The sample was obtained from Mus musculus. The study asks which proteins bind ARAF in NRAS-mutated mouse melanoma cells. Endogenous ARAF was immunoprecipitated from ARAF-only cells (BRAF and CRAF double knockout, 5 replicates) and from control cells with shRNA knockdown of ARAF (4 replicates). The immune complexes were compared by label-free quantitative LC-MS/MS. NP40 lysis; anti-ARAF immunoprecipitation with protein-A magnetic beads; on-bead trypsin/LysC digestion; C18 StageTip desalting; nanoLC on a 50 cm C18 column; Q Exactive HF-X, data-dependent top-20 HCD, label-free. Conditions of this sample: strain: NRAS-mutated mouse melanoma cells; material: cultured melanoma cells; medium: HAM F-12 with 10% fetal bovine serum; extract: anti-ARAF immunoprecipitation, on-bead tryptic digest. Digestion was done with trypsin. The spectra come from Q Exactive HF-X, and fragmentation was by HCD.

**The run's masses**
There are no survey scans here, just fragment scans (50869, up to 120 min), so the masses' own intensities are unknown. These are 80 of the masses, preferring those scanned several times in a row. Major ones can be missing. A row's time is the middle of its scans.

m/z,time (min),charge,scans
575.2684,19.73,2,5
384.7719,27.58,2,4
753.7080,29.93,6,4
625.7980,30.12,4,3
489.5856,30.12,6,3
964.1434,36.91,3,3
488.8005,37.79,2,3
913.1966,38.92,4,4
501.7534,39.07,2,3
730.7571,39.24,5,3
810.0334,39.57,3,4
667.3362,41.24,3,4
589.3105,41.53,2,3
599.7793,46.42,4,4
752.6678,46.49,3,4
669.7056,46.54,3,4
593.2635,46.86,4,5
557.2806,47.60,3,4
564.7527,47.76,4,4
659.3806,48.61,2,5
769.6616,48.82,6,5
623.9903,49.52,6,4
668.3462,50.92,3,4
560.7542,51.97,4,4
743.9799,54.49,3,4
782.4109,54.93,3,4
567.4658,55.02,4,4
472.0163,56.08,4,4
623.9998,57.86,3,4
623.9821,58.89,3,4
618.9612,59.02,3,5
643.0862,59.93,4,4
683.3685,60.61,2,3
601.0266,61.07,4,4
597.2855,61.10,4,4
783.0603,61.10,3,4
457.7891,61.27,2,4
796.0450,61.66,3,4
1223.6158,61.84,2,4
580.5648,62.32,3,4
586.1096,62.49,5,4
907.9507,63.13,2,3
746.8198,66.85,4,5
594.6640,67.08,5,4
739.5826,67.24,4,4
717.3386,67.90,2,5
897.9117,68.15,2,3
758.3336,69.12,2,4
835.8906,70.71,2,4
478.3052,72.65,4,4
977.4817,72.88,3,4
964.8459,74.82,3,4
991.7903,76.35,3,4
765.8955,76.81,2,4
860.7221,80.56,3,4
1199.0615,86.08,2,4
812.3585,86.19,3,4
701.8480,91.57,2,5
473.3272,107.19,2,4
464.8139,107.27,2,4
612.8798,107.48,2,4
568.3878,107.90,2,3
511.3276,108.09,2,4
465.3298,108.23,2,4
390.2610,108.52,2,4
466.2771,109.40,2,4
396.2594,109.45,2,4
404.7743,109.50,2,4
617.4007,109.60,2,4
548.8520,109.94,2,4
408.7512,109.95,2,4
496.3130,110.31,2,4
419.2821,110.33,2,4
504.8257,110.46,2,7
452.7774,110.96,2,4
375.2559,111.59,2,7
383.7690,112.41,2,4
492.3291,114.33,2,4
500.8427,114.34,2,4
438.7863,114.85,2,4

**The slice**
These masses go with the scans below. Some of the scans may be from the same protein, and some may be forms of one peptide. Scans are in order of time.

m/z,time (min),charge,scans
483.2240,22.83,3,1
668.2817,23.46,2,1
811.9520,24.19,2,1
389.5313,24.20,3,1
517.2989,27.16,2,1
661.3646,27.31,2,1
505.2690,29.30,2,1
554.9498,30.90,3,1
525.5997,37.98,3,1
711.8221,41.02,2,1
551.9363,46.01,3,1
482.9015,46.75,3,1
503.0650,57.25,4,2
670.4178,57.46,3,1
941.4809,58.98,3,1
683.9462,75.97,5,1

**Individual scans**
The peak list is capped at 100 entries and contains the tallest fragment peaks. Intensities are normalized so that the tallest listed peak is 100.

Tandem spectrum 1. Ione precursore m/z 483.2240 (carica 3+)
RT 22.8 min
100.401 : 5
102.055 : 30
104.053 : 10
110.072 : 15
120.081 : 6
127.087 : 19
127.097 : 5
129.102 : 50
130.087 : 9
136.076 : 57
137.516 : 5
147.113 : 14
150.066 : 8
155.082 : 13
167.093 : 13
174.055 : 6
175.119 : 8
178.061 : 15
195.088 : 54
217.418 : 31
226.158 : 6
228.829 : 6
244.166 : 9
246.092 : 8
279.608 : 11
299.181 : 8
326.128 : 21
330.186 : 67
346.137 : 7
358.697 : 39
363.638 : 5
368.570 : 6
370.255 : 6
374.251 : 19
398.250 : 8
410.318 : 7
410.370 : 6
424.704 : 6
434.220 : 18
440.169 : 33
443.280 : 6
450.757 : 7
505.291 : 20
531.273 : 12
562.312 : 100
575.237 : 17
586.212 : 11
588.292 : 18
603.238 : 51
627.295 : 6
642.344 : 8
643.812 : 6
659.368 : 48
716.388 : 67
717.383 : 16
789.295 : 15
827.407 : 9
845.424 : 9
What each peak is: {"y_1 +K": 147.11, "y_3 +AR": 374.25, "y_4 +M": 505.29, "y_5 +G": 562.31, "y_6 +P": 659.37, "y_6++": 330.19, "y_7 +G": 716.39, "y_7++": 358.70, "y_8 +E": 845.42, "y_11++ +MNY": 627.30, "b_2 +GH": 195.09, "b_3 +M": 326.13, "b_4 +N": 440.17, "b_5 +Y": 603.24, "b_7 +EG": 789.30, "y_1-H2O": 129.10, "y_1-NH3": 130.09, "y_6-NH3": 642.34, "b_5-NH3": 586.21, "a_2": 167.09, "a_5": 575.24, "int. GP-CO": 127.09, "int. GP": 155.08, "int. MN": 246.09, "immonium E": 102.06, "immonium M": 104.05, "immonium H": 110.07, "immonium Y": 136.08}
Top hit: GHMNYEGPGMARK - 0.99
Source protein: Serine/threonine-protein kinase WNK1 (Wnk1, P83741)

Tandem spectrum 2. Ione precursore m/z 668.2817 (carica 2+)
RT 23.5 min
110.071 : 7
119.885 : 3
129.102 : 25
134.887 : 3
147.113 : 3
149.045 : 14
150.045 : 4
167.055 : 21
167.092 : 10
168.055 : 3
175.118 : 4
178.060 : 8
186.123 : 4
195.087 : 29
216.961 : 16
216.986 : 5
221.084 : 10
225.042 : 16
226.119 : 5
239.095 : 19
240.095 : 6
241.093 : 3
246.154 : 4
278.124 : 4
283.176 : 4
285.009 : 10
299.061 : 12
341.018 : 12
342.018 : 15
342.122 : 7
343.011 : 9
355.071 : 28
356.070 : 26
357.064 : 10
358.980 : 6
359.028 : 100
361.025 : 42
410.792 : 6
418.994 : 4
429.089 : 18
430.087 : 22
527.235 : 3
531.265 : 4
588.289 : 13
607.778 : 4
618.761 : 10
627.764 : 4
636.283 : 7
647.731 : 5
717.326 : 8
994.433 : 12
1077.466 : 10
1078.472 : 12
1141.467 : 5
What each peak is: {"y_1 +R": 175.12, "y_2 +A": 246.15, "y_5 +PGM": 531.27, "y_6 +G": 588.29, "y_7 +E": 717.33, "y_9 +NY": 994.43, "y_10 +M[Oxidation]": 1141.47, "b_2 +GH": 195.09, "b_3 +M[Oxidation]": 342.12, "y_10-CH4SO": 1077.47, "b_3-CH4SO": 278.12, "a_2": 167.09, "precursor-CH4SO++": 636.28, "immonium H": 110.07, "y_10-CH4SO M+1": 1078.47}
Top hit: GHM[Oxidation]NYEGPGMAR - 0.99
Source protein: Serine/threonine-protein kinase WNK1 (Wnk1, P83741)

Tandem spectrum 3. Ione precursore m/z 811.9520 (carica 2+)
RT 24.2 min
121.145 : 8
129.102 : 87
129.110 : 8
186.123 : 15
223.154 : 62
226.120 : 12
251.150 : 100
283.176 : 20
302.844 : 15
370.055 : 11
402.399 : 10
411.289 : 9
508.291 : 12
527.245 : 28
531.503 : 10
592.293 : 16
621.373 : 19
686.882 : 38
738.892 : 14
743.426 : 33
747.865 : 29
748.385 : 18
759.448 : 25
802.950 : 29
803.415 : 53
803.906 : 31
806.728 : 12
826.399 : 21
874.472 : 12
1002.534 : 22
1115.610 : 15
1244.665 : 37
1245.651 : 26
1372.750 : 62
What each peak is: {"y_6": 759.45, "y_7 +D": 874.47, "y_8 +Q": 1002.53, "y_9 +I": 1115.61, "y_10 +E": 1244.67, "y_11 +K": 1372.75, "y_11++": 686.88, "y_12++ +L": 743.43, "b_2 +HL": 251.15, "b_4 +KE": 508.29, "b_5 +I": 621.37, "b_12++": 738.89, "y_1-H2O": 129.10, "a_2": 223.15, "precursor-H2O++": 802.95}
Top hit: HLKEIQDLQSRQK - 0.99
Source protein: Serine/threonine-protein kinase WNK1 (Wnk1, P83741)

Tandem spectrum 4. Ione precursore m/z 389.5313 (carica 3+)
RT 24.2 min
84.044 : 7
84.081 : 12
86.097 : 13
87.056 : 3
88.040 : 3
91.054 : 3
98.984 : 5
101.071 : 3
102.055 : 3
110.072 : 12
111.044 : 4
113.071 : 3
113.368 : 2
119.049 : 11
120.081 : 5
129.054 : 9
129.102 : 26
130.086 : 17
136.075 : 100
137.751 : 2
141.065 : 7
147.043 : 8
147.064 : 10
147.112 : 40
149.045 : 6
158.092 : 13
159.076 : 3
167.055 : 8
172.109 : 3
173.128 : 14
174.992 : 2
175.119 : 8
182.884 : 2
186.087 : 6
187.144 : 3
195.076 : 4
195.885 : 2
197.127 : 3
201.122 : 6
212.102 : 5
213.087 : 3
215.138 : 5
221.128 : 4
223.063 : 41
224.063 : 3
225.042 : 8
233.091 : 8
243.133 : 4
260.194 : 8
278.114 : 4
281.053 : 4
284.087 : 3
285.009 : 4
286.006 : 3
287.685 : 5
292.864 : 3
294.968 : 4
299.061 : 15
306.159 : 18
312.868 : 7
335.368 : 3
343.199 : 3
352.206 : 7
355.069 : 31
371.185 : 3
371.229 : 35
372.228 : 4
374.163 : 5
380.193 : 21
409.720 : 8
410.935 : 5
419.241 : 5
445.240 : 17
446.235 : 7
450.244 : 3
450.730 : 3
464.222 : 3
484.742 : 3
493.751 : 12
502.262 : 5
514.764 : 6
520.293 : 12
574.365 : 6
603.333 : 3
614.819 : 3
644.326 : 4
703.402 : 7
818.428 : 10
What each peak is: {"y_1 +K": 147.11, "y_2 +L": 260.19, "y_5 +ARS": 574.37, "y_5++": 287.69, "y_6 +E": 703.40, "y_6++": 352.21, "y_7 +D": 818.43, "y_7++": 409.72, "y_8++ +A": 445.24, "y_9++ +N": 502.26, "b_2 +YN": 278.11, "y_1-H2O": 129.10, "y_1-NH3": 130.09, "y_6-H2O++": 343.20, "y_9-NH3++": 493.75, "immonium E-H2O": 84.04, "immonium K-NH3": 84.08, "immonium L/I": 86.10, "immonium N": 87.06, "immonium D": 88.04, "immonium E": 102.06, "immonium Y": 136.08}
Top hit: YNADEARSLK - 0.99
Source protein: Eukaryotic translation initiation factor 1A, X-chromosomal (Eif1ax, Q8BMJ3) (or a close relative)

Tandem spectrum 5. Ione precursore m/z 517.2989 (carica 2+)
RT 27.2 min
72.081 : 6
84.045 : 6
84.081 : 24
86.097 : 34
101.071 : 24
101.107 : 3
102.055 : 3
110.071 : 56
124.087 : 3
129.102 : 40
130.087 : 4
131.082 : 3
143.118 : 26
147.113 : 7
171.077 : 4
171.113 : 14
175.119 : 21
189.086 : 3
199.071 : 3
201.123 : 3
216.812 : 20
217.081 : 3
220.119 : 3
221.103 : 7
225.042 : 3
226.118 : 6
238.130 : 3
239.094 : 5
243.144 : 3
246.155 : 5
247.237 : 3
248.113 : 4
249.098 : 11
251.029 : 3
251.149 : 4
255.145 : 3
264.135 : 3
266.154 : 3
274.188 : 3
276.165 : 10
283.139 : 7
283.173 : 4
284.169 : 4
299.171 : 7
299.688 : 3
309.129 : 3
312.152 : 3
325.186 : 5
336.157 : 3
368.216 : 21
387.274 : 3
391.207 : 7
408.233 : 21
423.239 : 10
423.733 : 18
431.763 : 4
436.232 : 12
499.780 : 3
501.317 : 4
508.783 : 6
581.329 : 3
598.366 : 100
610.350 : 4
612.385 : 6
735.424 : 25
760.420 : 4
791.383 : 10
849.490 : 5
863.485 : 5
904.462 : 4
What each peak is: {"y_1 +R": 175.12, "y_2 +V": 274.19, "y_3 +I": 387.27, "y_4 +N": 501.32, "y_5 +P": 598.37, "y_5++": 299.69, "y_6 +H": 735.42, "y_6++": 368.22, "y_7 +Q": 863.49, "b_2 +GL": 171.11, "b_3 +Q": 299.17, "b_4 +H": 436.23, "b_7 +PNI": 760.42, "y_7-NH3++": 423.73, "a_2": 143.12, "a_4": 408.23, "precursor-NH3++": 508.78, "int. PNI": 325.19, "immonium V": 72.08, "immonium Q-NH3": 84.05, "immonium L/I": 86.10, "immonium Q": 101.07, "immonium H": 110.07}
Top hit: GLQHPNIVR - 0.99
Source protein: Serine/threonine-protein kinase WNK1 (Wnk1, P83741) (or a close relative)

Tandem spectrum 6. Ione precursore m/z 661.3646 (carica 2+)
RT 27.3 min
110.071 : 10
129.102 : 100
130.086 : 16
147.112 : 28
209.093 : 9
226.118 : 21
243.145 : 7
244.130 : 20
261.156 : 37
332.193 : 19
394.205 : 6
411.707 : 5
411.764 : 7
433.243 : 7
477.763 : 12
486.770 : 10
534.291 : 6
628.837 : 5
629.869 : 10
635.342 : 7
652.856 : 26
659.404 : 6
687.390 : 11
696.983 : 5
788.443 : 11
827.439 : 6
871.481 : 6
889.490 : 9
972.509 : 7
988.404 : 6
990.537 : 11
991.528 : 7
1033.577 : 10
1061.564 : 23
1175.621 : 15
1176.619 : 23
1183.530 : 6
What each peak is: {"y_1 +K": 147.11, "y_2 +N": 261.16, "y_3 +A": 332.19, "y_4 +T": 433.24, "y_5 +T": 534.29, "y_6 +T": 635.34, "b_6": 687.39, "b_7 +T": 788.44, "b_8 +T": 889.49, "b_9 +T": 990.54, "b_10 +A": 1061.56, "b_11 +N": 1175.62, "y_1-NH3": 130.09, "y_2-H2O": 243.15, "y_2-NH3": 244.13, "y_9-H2O": 991.53, "b_8-H2O": 871.48, "b_9-H2O": 972.51, "b_9-H2O++": 486.77, "a_2": 129.10, "a_6": 659.40, "a_10": 1033.58, "precursor-NH3++": 652.86}
Top hit: VGRFQVTTTANK - 0.99
Source protein: Serine/threonine-protein kinase WNK1 (Wnk1, P83741)

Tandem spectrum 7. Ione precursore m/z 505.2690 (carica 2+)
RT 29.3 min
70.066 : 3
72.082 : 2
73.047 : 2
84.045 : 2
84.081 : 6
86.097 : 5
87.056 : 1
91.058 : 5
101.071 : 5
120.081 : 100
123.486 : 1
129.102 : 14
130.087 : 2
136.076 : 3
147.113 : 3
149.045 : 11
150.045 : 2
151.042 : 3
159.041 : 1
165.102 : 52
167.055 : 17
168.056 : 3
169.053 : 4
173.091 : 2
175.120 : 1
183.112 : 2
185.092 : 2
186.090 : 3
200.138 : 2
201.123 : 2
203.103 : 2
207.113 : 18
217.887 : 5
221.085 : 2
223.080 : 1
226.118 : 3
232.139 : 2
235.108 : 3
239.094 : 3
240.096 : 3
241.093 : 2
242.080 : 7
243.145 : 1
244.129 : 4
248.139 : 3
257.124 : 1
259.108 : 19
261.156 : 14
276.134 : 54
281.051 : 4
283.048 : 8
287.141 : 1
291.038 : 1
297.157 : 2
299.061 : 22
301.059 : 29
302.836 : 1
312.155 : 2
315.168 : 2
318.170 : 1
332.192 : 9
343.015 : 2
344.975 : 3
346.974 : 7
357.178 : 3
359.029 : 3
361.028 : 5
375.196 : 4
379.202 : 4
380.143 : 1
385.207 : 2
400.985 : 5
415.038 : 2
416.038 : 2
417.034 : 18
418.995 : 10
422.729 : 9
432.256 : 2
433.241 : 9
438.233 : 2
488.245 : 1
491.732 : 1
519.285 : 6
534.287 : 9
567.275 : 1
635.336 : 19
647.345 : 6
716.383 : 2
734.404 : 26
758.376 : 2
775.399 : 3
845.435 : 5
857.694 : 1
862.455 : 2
Against scan 6, this peptide measures about 312.19 Da lighter. Recurring here: that scan's y_1, y_2, y_3, y_4, y_5 and y_6. Moved by the same mass: that scan's b_6 to 375.20 (b_3 here).
What each peak is: {"y_1 +K": 147.11, "y_2 +N": 261.16, "y_3 +A": 332.19, "y_4 +T": 433.24, "y_5 +T": 534.29, "y_6 +T": 635.34, "y_6++": 318.17, "y_7 +V": 734.40, "y_8 +Q": 862.46, "b_2 +FQ": 276.13, "b_3 +V": 375.20, "y_1-H2O": 129.10, "y_1-NH3": 130.09, "y_2-H2O": 243.15, "y_2-NH3": 244.13, "y_3-NH3": 315.17, "y_7-H2O": 716.38, "y_8-NH3": 845.44, "y_8-H2O++": 422.73, "b_2-NH3": 259.11, "a_2": 248.14, "int. TA": 173.09, "int. VT-H2O": 183.11, "int. TT-H2O": 185.09, "int. VT": 201.12, "int. TT": 203.10, "immonium V": 72.08, "immonium Q-NH3": 84.05, "immonium K-NH3": 84.08, "immonium N": 87.06, "immonium Q": 101.07, "immonium F": 120.08}
Top hit: FQVTTTANK - 0.99
Source protein: Serine/threonine-protein kinase WNK1 (Wnk1, P83741)
Likely also present: SFQQSSLGR, charge 2, m/z 505.26; its peaks: y_1 175.12, y_2 232.14, b_2 235.11, y_4 432.26, y_5 519.29, y_6 647.35, y_7 775.40

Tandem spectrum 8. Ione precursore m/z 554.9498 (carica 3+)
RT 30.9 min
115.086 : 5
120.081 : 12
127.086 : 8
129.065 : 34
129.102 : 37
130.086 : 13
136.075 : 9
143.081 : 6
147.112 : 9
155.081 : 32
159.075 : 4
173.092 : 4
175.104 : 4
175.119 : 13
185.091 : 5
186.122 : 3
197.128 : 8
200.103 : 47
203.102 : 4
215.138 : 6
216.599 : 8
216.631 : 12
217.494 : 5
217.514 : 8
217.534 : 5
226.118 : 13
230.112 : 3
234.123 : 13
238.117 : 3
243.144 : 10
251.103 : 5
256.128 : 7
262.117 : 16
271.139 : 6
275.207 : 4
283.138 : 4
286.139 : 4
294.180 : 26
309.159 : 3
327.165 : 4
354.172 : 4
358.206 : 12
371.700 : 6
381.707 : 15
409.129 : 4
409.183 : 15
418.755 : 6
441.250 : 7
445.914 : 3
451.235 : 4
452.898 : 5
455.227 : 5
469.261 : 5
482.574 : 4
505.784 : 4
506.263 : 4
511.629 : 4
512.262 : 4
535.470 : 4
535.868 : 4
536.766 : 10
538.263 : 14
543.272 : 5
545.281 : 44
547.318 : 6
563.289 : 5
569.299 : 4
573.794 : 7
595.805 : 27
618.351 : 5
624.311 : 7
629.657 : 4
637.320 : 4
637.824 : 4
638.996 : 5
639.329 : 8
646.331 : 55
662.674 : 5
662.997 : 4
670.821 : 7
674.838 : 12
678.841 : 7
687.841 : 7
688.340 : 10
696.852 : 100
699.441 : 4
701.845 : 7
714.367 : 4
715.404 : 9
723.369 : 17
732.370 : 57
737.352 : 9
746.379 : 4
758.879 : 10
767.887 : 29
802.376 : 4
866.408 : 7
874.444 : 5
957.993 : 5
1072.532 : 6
What each peak is: {"y_1 +R": 175.12, "y_5++": 381.71, "y_8++ +PTE": 545.28, "y_9++ +T": 595.81, "y_10++ +T": 646.33, "y_11++ +T": 696.85, "y_12++ +A": 732.37, "y_13++ +A": 767.89, "y_13+++": 512.26, "b_2 +GA": 129.07, "b_3 +A": 200.10, "b_4 +A": 271.14, "y_8-NH3": 1072.53, "y_8-NH3++": 536.77, "y_10-H2O++": 637.32, "y_11-H2O++": 687.84, "y_11-NH3++": 688.34, "y_12-H2O++": 723.37, "y_13-H2O++": 758.88, "b_5-H2O": 354.17, "b_6-H2O": 455.23, "a_4": 243.14, "int. AA-CO": 115.09, "int. AA": 143.08, "int. AT-H2O": 155.08, "int. AT": 173.09, "int. TT-H2O": 185.09, "int. TT": 203.10, "immonium F": 120.08, "y_10-H2O++ M+1": 637.82}
Top hit: GAAATTTPTEHRFFR - 0.99
Source protein: Serine/threonine-protein kinase WNK1 (Wnk1, P83741)

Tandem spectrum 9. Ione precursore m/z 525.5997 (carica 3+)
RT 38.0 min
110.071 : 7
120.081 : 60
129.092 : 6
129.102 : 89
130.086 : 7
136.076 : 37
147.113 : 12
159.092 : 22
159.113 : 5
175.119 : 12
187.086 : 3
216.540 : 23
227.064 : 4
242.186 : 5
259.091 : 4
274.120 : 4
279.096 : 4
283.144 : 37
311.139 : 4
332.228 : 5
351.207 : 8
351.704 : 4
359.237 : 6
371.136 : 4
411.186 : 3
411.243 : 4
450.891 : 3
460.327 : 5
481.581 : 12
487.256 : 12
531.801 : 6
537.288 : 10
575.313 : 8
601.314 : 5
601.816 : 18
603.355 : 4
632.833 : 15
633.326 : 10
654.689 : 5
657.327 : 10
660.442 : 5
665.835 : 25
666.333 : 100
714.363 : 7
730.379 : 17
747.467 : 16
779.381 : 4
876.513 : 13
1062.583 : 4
What each peak is: {"y_1 +K": 147.11, "y_3 +GK": 332.23, "y_4 +K": 460.33, "y_6 +TV": 660.44, "y_7 +S": 747.47, "y_8 +E": 876.51, "y_9 +W": 1062.58, "y_9++": 531.80, "y_10++ +S": 575.31, "y_11++ +D": 632.83, "y_12++ +Y": 714.36, "b_2 +FY": 311.14, "y_1-H2O": 129.10, "y_1-NH3": 130.09, "a_2": 283.14, "immonium F": 120.08, "immonium Y": 136.08, "immonium W": 159.09}
Top hit: FYDSWESTVKGKK - 0.99
Source protein: Serine/threonine-protein kinase WNK1 (Wnk1, P83741)

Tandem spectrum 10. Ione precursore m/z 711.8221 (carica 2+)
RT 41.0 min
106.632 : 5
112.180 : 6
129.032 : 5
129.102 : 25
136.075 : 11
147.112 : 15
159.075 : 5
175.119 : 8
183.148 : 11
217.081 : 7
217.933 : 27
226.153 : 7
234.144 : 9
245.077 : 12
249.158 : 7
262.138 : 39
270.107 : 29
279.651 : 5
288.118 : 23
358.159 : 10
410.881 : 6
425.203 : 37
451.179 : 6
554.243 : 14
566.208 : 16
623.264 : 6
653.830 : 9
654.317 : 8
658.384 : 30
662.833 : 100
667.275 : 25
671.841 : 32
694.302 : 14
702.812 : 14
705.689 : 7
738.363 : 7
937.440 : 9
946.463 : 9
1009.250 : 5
What each peak is: none made
Top hit: no reliable match

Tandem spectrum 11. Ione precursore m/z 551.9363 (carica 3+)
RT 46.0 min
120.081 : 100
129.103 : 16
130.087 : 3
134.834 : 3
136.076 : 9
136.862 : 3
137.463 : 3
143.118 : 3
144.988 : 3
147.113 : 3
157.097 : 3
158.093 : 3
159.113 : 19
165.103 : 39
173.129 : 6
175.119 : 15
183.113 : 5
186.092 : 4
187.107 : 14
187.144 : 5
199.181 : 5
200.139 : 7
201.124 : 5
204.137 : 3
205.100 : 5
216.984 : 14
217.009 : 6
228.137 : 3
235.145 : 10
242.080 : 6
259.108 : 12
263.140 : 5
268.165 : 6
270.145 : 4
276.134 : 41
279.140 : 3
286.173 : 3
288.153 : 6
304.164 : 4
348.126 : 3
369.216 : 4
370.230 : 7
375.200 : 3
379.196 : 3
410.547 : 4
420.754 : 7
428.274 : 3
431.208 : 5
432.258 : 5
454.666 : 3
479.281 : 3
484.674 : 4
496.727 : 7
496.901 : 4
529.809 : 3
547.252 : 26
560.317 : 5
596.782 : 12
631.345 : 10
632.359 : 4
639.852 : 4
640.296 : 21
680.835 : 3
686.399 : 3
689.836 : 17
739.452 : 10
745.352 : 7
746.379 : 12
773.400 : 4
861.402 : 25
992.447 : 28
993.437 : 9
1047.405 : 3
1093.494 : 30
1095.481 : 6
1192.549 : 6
What each peak is: {"y_1 +R": 175.12, "y_2 +E": 304.16, "y_3 +K": 432.26, "y_4 +Q": 560.32, "y_5 +A": 631.35, "y_6 +D": 746.38, "y_7 +D": 861.40, "y_7++": 431.21, "y_8 +M": 992.45, "y_8++": 496.73, "y_9 +T": 1093.49, "y_9++": 547.25, "y_10 +V": 1192.55, "y_10++": 596.78, "y_11++ +S": 640.30, "y_12++ +V": 689.84, "b_2 +FQ": 276.13, "b_3 +V": 375.20, "y_1-NH3": 158.09, "y_12-H2O++": 680.84, "y_13-NH3++": 745.35, "b_2-NH3": 259.11, "int. VS-CO": 159.11, "int. VT-CO": 173.13, "int. VT-H2O": 183.11, "int. VS": 187.11, "int. VT": 201.12, "int. SVT-H2O": 270.15, "int. SVT": 288.15, "immonium F": 120.08}
Top hit: FQVSVTMDDAQKER - 0.99
Source protein: Serine/threonine-protein kinase WNK1 (Wnk1, P83741)

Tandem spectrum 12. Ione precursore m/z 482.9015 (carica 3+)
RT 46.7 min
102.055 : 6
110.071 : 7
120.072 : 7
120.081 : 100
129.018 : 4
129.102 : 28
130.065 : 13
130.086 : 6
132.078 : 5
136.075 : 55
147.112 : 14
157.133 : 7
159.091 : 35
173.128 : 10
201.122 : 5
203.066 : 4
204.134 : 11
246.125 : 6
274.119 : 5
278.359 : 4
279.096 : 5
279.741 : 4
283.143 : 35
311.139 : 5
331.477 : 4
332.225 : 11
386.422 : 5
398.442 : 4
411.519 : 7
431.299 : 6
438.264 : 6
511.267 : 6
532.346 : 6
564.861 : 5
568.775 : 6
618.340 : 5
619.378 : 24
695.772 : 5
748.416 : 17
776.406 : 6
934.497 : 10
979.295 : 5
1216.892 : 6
Compared with scan 9, this peptide measures about 128.09 Da lighter. Recurring here: scan 9's b_2 and y_1. Moved by the same mass: scan 9's y_3 to 204.13 (y_2 here), y_4 to 332.23 (y_3 here), y_6 to 532.35 (y_5 here), y_7 to 619.38 (y_6 here), y_8 to 748.42 (y_7 here).
What each peak is: {"y_1 +K": 147.11, "y_2 +G": 204.13, "y_3 +K": 332.23, "y_4 +V": 431.30, "y_5 +T": 532.35, "y_6 +S": 619.38, "y_7 +E": 748.42, "y_8 +W": 934.50, "y_9++ +S": 511.27, "y_10++ +D": 568.78, "b_2 +FY": 311.14, "y_1-H2O": 129.10, "y_1-NH3": 130.09, "a_2": 283.14, "int. TV-CO": 173.13, "int. TV": 201.12, "int. DS": 203.07, "int. SW-CO": 246.13, "int. SW": 274.12, "int. YD": 279.10, "immonium E": 102.06, "immonium F": 120.08, "immonium Y": 136.08, "immonium W": 159.09}
Top hit: FYDSWESTVKGK - 0.99
Source protein: Serine/threonine-protein kinase WNK1 (Wnk1, P83741)

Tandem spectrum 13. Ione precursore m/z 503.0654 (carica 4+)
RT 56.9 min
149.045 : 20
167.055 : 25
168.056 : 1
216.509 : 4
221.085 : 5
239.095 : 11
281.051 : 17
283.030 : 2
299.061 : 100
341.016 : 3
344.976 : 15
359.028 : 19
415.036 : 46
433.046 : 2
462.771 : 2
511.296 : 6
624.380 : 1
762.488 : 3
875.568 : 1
What each peak is: {"y_9++": 462.77, "y_10++ +P": 511.30, "y_12++ +II": 624.38, "b_8": 762.49, "b_9 +I": 875.57}
Top hit: LGKVPPAVIIPPAAPLSGRR - 0.60
Source protein: Serine/threonine-protein kinase WNK1 (Wnk1, P83741), if the peptide is right

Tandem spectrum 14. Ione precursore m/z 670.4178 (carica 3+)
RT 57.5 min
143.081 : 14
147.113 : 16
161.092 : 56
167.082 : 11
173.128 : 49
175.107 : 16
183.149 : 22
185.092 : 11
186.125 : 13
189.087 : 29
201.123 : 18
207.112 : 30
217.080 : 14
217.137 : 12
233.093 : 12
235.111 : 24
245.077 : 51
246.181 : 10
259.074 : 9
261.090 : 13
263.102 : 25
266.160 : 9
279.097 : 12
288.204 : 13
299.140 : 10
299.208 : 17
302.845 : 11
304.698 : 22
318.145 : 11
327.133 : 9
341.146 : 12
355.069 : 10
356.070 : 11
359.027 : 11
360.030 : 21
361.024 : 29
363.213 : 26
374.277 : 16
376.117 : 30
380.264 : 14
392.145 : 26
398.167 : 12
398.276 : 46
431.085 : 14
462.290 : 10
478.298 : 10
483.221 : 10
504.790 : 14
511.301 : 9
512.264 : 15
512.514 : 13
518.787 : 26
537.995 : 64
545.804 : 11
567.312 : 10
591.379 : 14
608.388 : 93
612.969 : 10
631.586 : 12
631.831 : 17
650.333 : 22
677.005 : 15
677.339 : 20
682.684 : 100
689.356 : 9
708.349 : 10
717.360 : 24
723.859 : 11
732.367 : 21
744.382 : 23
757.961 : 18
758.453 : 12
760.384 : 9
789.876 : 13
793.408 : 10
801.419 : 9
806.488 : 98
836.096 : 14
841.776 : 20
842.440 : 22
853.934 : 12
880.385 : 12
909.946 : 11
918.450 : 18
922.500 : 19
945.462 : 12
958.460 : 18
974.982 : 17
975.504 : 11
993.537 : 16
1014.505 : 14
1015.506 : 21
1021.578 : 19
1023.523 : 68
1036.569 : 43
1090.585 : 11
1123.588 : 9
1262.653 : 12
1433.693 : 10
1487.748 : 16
What each peak is: {"y_10++": 511.30, "y_15++": 757.96, "y_16++ +P": 806.49, "b_3 +LGK": 299.21, "b_4 +V": 398.28, "b_4-H2O": 380.26, "b_5-NH3": 478.30}
Top hit: LGKVPPAVIIPPAAPLSGRR - 0.60
Source protein: Serine/threonine-protein kinase WNK1 (Wnk1, P83741), if the peptide is right

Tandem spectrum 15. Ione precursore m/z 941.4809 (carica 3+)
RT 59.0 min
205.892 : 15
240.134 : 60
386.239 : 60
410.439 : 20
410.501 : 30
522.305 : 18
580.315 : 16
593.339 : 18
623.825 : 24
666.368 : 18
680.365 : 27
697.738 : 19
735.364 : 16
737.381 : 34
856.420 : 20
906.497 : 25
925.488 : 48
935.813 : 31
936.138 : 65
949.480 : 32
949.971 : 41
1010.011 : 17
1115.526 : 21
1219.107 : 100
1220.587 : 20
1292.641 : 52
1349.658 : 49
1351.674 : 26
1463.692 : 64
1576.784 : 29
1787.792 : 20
What each peak is: {"y_4": 522.31, "y_5 +A": 593.34, "y_8 +LEA": 906.50, "y_12": 1292.64, "y_13 +G": 1349.66, "y_14 +N": 1463.69, "y_15 +L": 1576.78, "y_18++ +PSH": 949.48, "y_23++": 1219.11, "b_3 +KEK": 386.24, "b_8": 925.49, "b_11++ +PSH": 623.83, "b_12++ +L": 680.37, "b_13++ +N": 737.38, "b_2-H2O": 240.13, "b_18-H2O++": 949.97, "precursor-NH3+++": 935.81}
Top hit: KEKPELAEPSHLNGPSSDLEAAFLSR - 0.90
Source protein: Serine/threonine-protein kinase WNK1 (Wnk1, P83741)

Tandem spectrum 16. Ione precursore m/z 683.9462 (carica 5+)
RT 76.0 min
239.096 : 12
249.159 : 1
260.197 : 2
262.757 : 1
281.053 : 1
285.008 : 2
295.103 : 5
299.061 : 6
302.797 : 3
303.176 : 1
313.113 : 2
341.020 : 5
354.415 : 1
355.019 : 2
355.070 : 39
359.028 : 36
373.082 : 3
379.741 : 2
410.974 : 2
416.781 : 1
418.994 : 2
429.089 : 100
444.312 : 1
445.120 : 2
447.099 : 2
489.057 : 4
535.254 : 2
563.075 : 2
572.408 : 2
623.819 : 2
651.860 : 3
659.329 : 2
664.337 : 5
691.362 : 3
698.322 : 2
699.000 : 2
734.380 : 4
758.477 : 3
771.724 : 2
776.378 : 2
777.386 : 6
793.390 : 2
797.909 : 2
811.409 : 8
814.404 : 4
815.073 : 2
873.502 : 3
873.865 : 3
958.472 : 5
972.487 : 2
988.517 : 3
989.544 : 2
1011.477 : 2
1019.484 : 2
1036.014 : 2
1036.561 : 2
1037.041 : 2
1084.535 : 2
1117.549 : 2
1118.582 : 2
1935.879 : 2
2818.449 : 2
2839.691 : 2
What each peak is: {"y_2 +IK": 260.20, "y_4 +IA": 444.31, "y_5 +K": 572.41, "y_7 +GE": 758.48, "y_7++": 379.74, "y_8 +D": 873.50, "y_9 +D": 988.52, "y_11++ +EE": 623.82, "y_12++ +A": 659.33, "y_19++": 1036.56, "y_19+++": 691.36, "y_20+++ +E": 734.38, "y_21+++ +E": 777.39, "b_6": 664.34, "b_7 +F": 811.41, "b_8 +F": 958.47, "b_7-H2O": 793.39, "b_9-NH3++": 535.25}
Top hit: DLLNHAFFQEETGVRVELAEEDDGEKIAIK - 0.90
Source protein: Serine/threonine-protein kinase WNK1 (Wnk1, P83741)

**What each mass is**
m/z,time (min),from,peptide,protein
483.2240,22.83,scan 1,GHMNYEGPGMARK,Wnk1
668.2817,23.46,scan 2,GHM[Oxidation]NYEGPGMAR,Wnk1
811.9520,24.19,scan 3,HLKEIQDLQSRQK,Wnk1
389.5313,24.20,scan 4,YNADEARSLK,Eif1ax (or a close relative)
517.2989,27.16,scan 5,GLQHPNIVR,Wnk1 (or a close relative)
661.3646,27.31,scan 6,VGRFQVTTTANK,Wnk1
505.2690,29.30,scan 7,FQVTTTANK,Wnk1
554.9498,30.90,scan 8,GAAATTTPTEHRFFR,Wnk1
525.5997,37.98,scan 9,FYDSWESTVKGKK,Wnk1
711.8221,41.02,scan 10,not assigned,-
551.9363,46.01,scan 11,FQVSVTMDDAQKER,Wnk1
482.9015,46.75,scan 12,FYDSWESTVKGK,Wnk1
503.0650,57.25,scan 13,LGKVPPAVIIPPAAPLSGRR (uncertain),"Wnk1, if the peptide is right"
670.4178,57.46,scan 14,LGKVPPAVIIPPAAPLSGRR (uncertain),"Wnk1, if the peptide is right"
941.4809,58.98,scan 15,KEKPELAEPSHLNGPSSDLEAAFLSR,Wnk1
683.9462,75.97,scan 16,DLLNHAFFQEETGVRVELAEEDDGEKIAIK,Wnk1

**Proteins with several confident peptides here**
- Scans 1, 2, 3, 5, 6, 7, 8, 9, 11, 12, 15 and 16: 12 peptides of Serine/threonine-protein kinase WNK1 (Wnk1, P83741). These scans cover residues 65-79, 274-295, 472-501, 1855-1868, 1938-1949, 1991-2016, 2078-2090 and 2267-2279 of its 2377 residues. 1 of the peptides could also come from a close relative. Scans 13 and 14 may belong here too.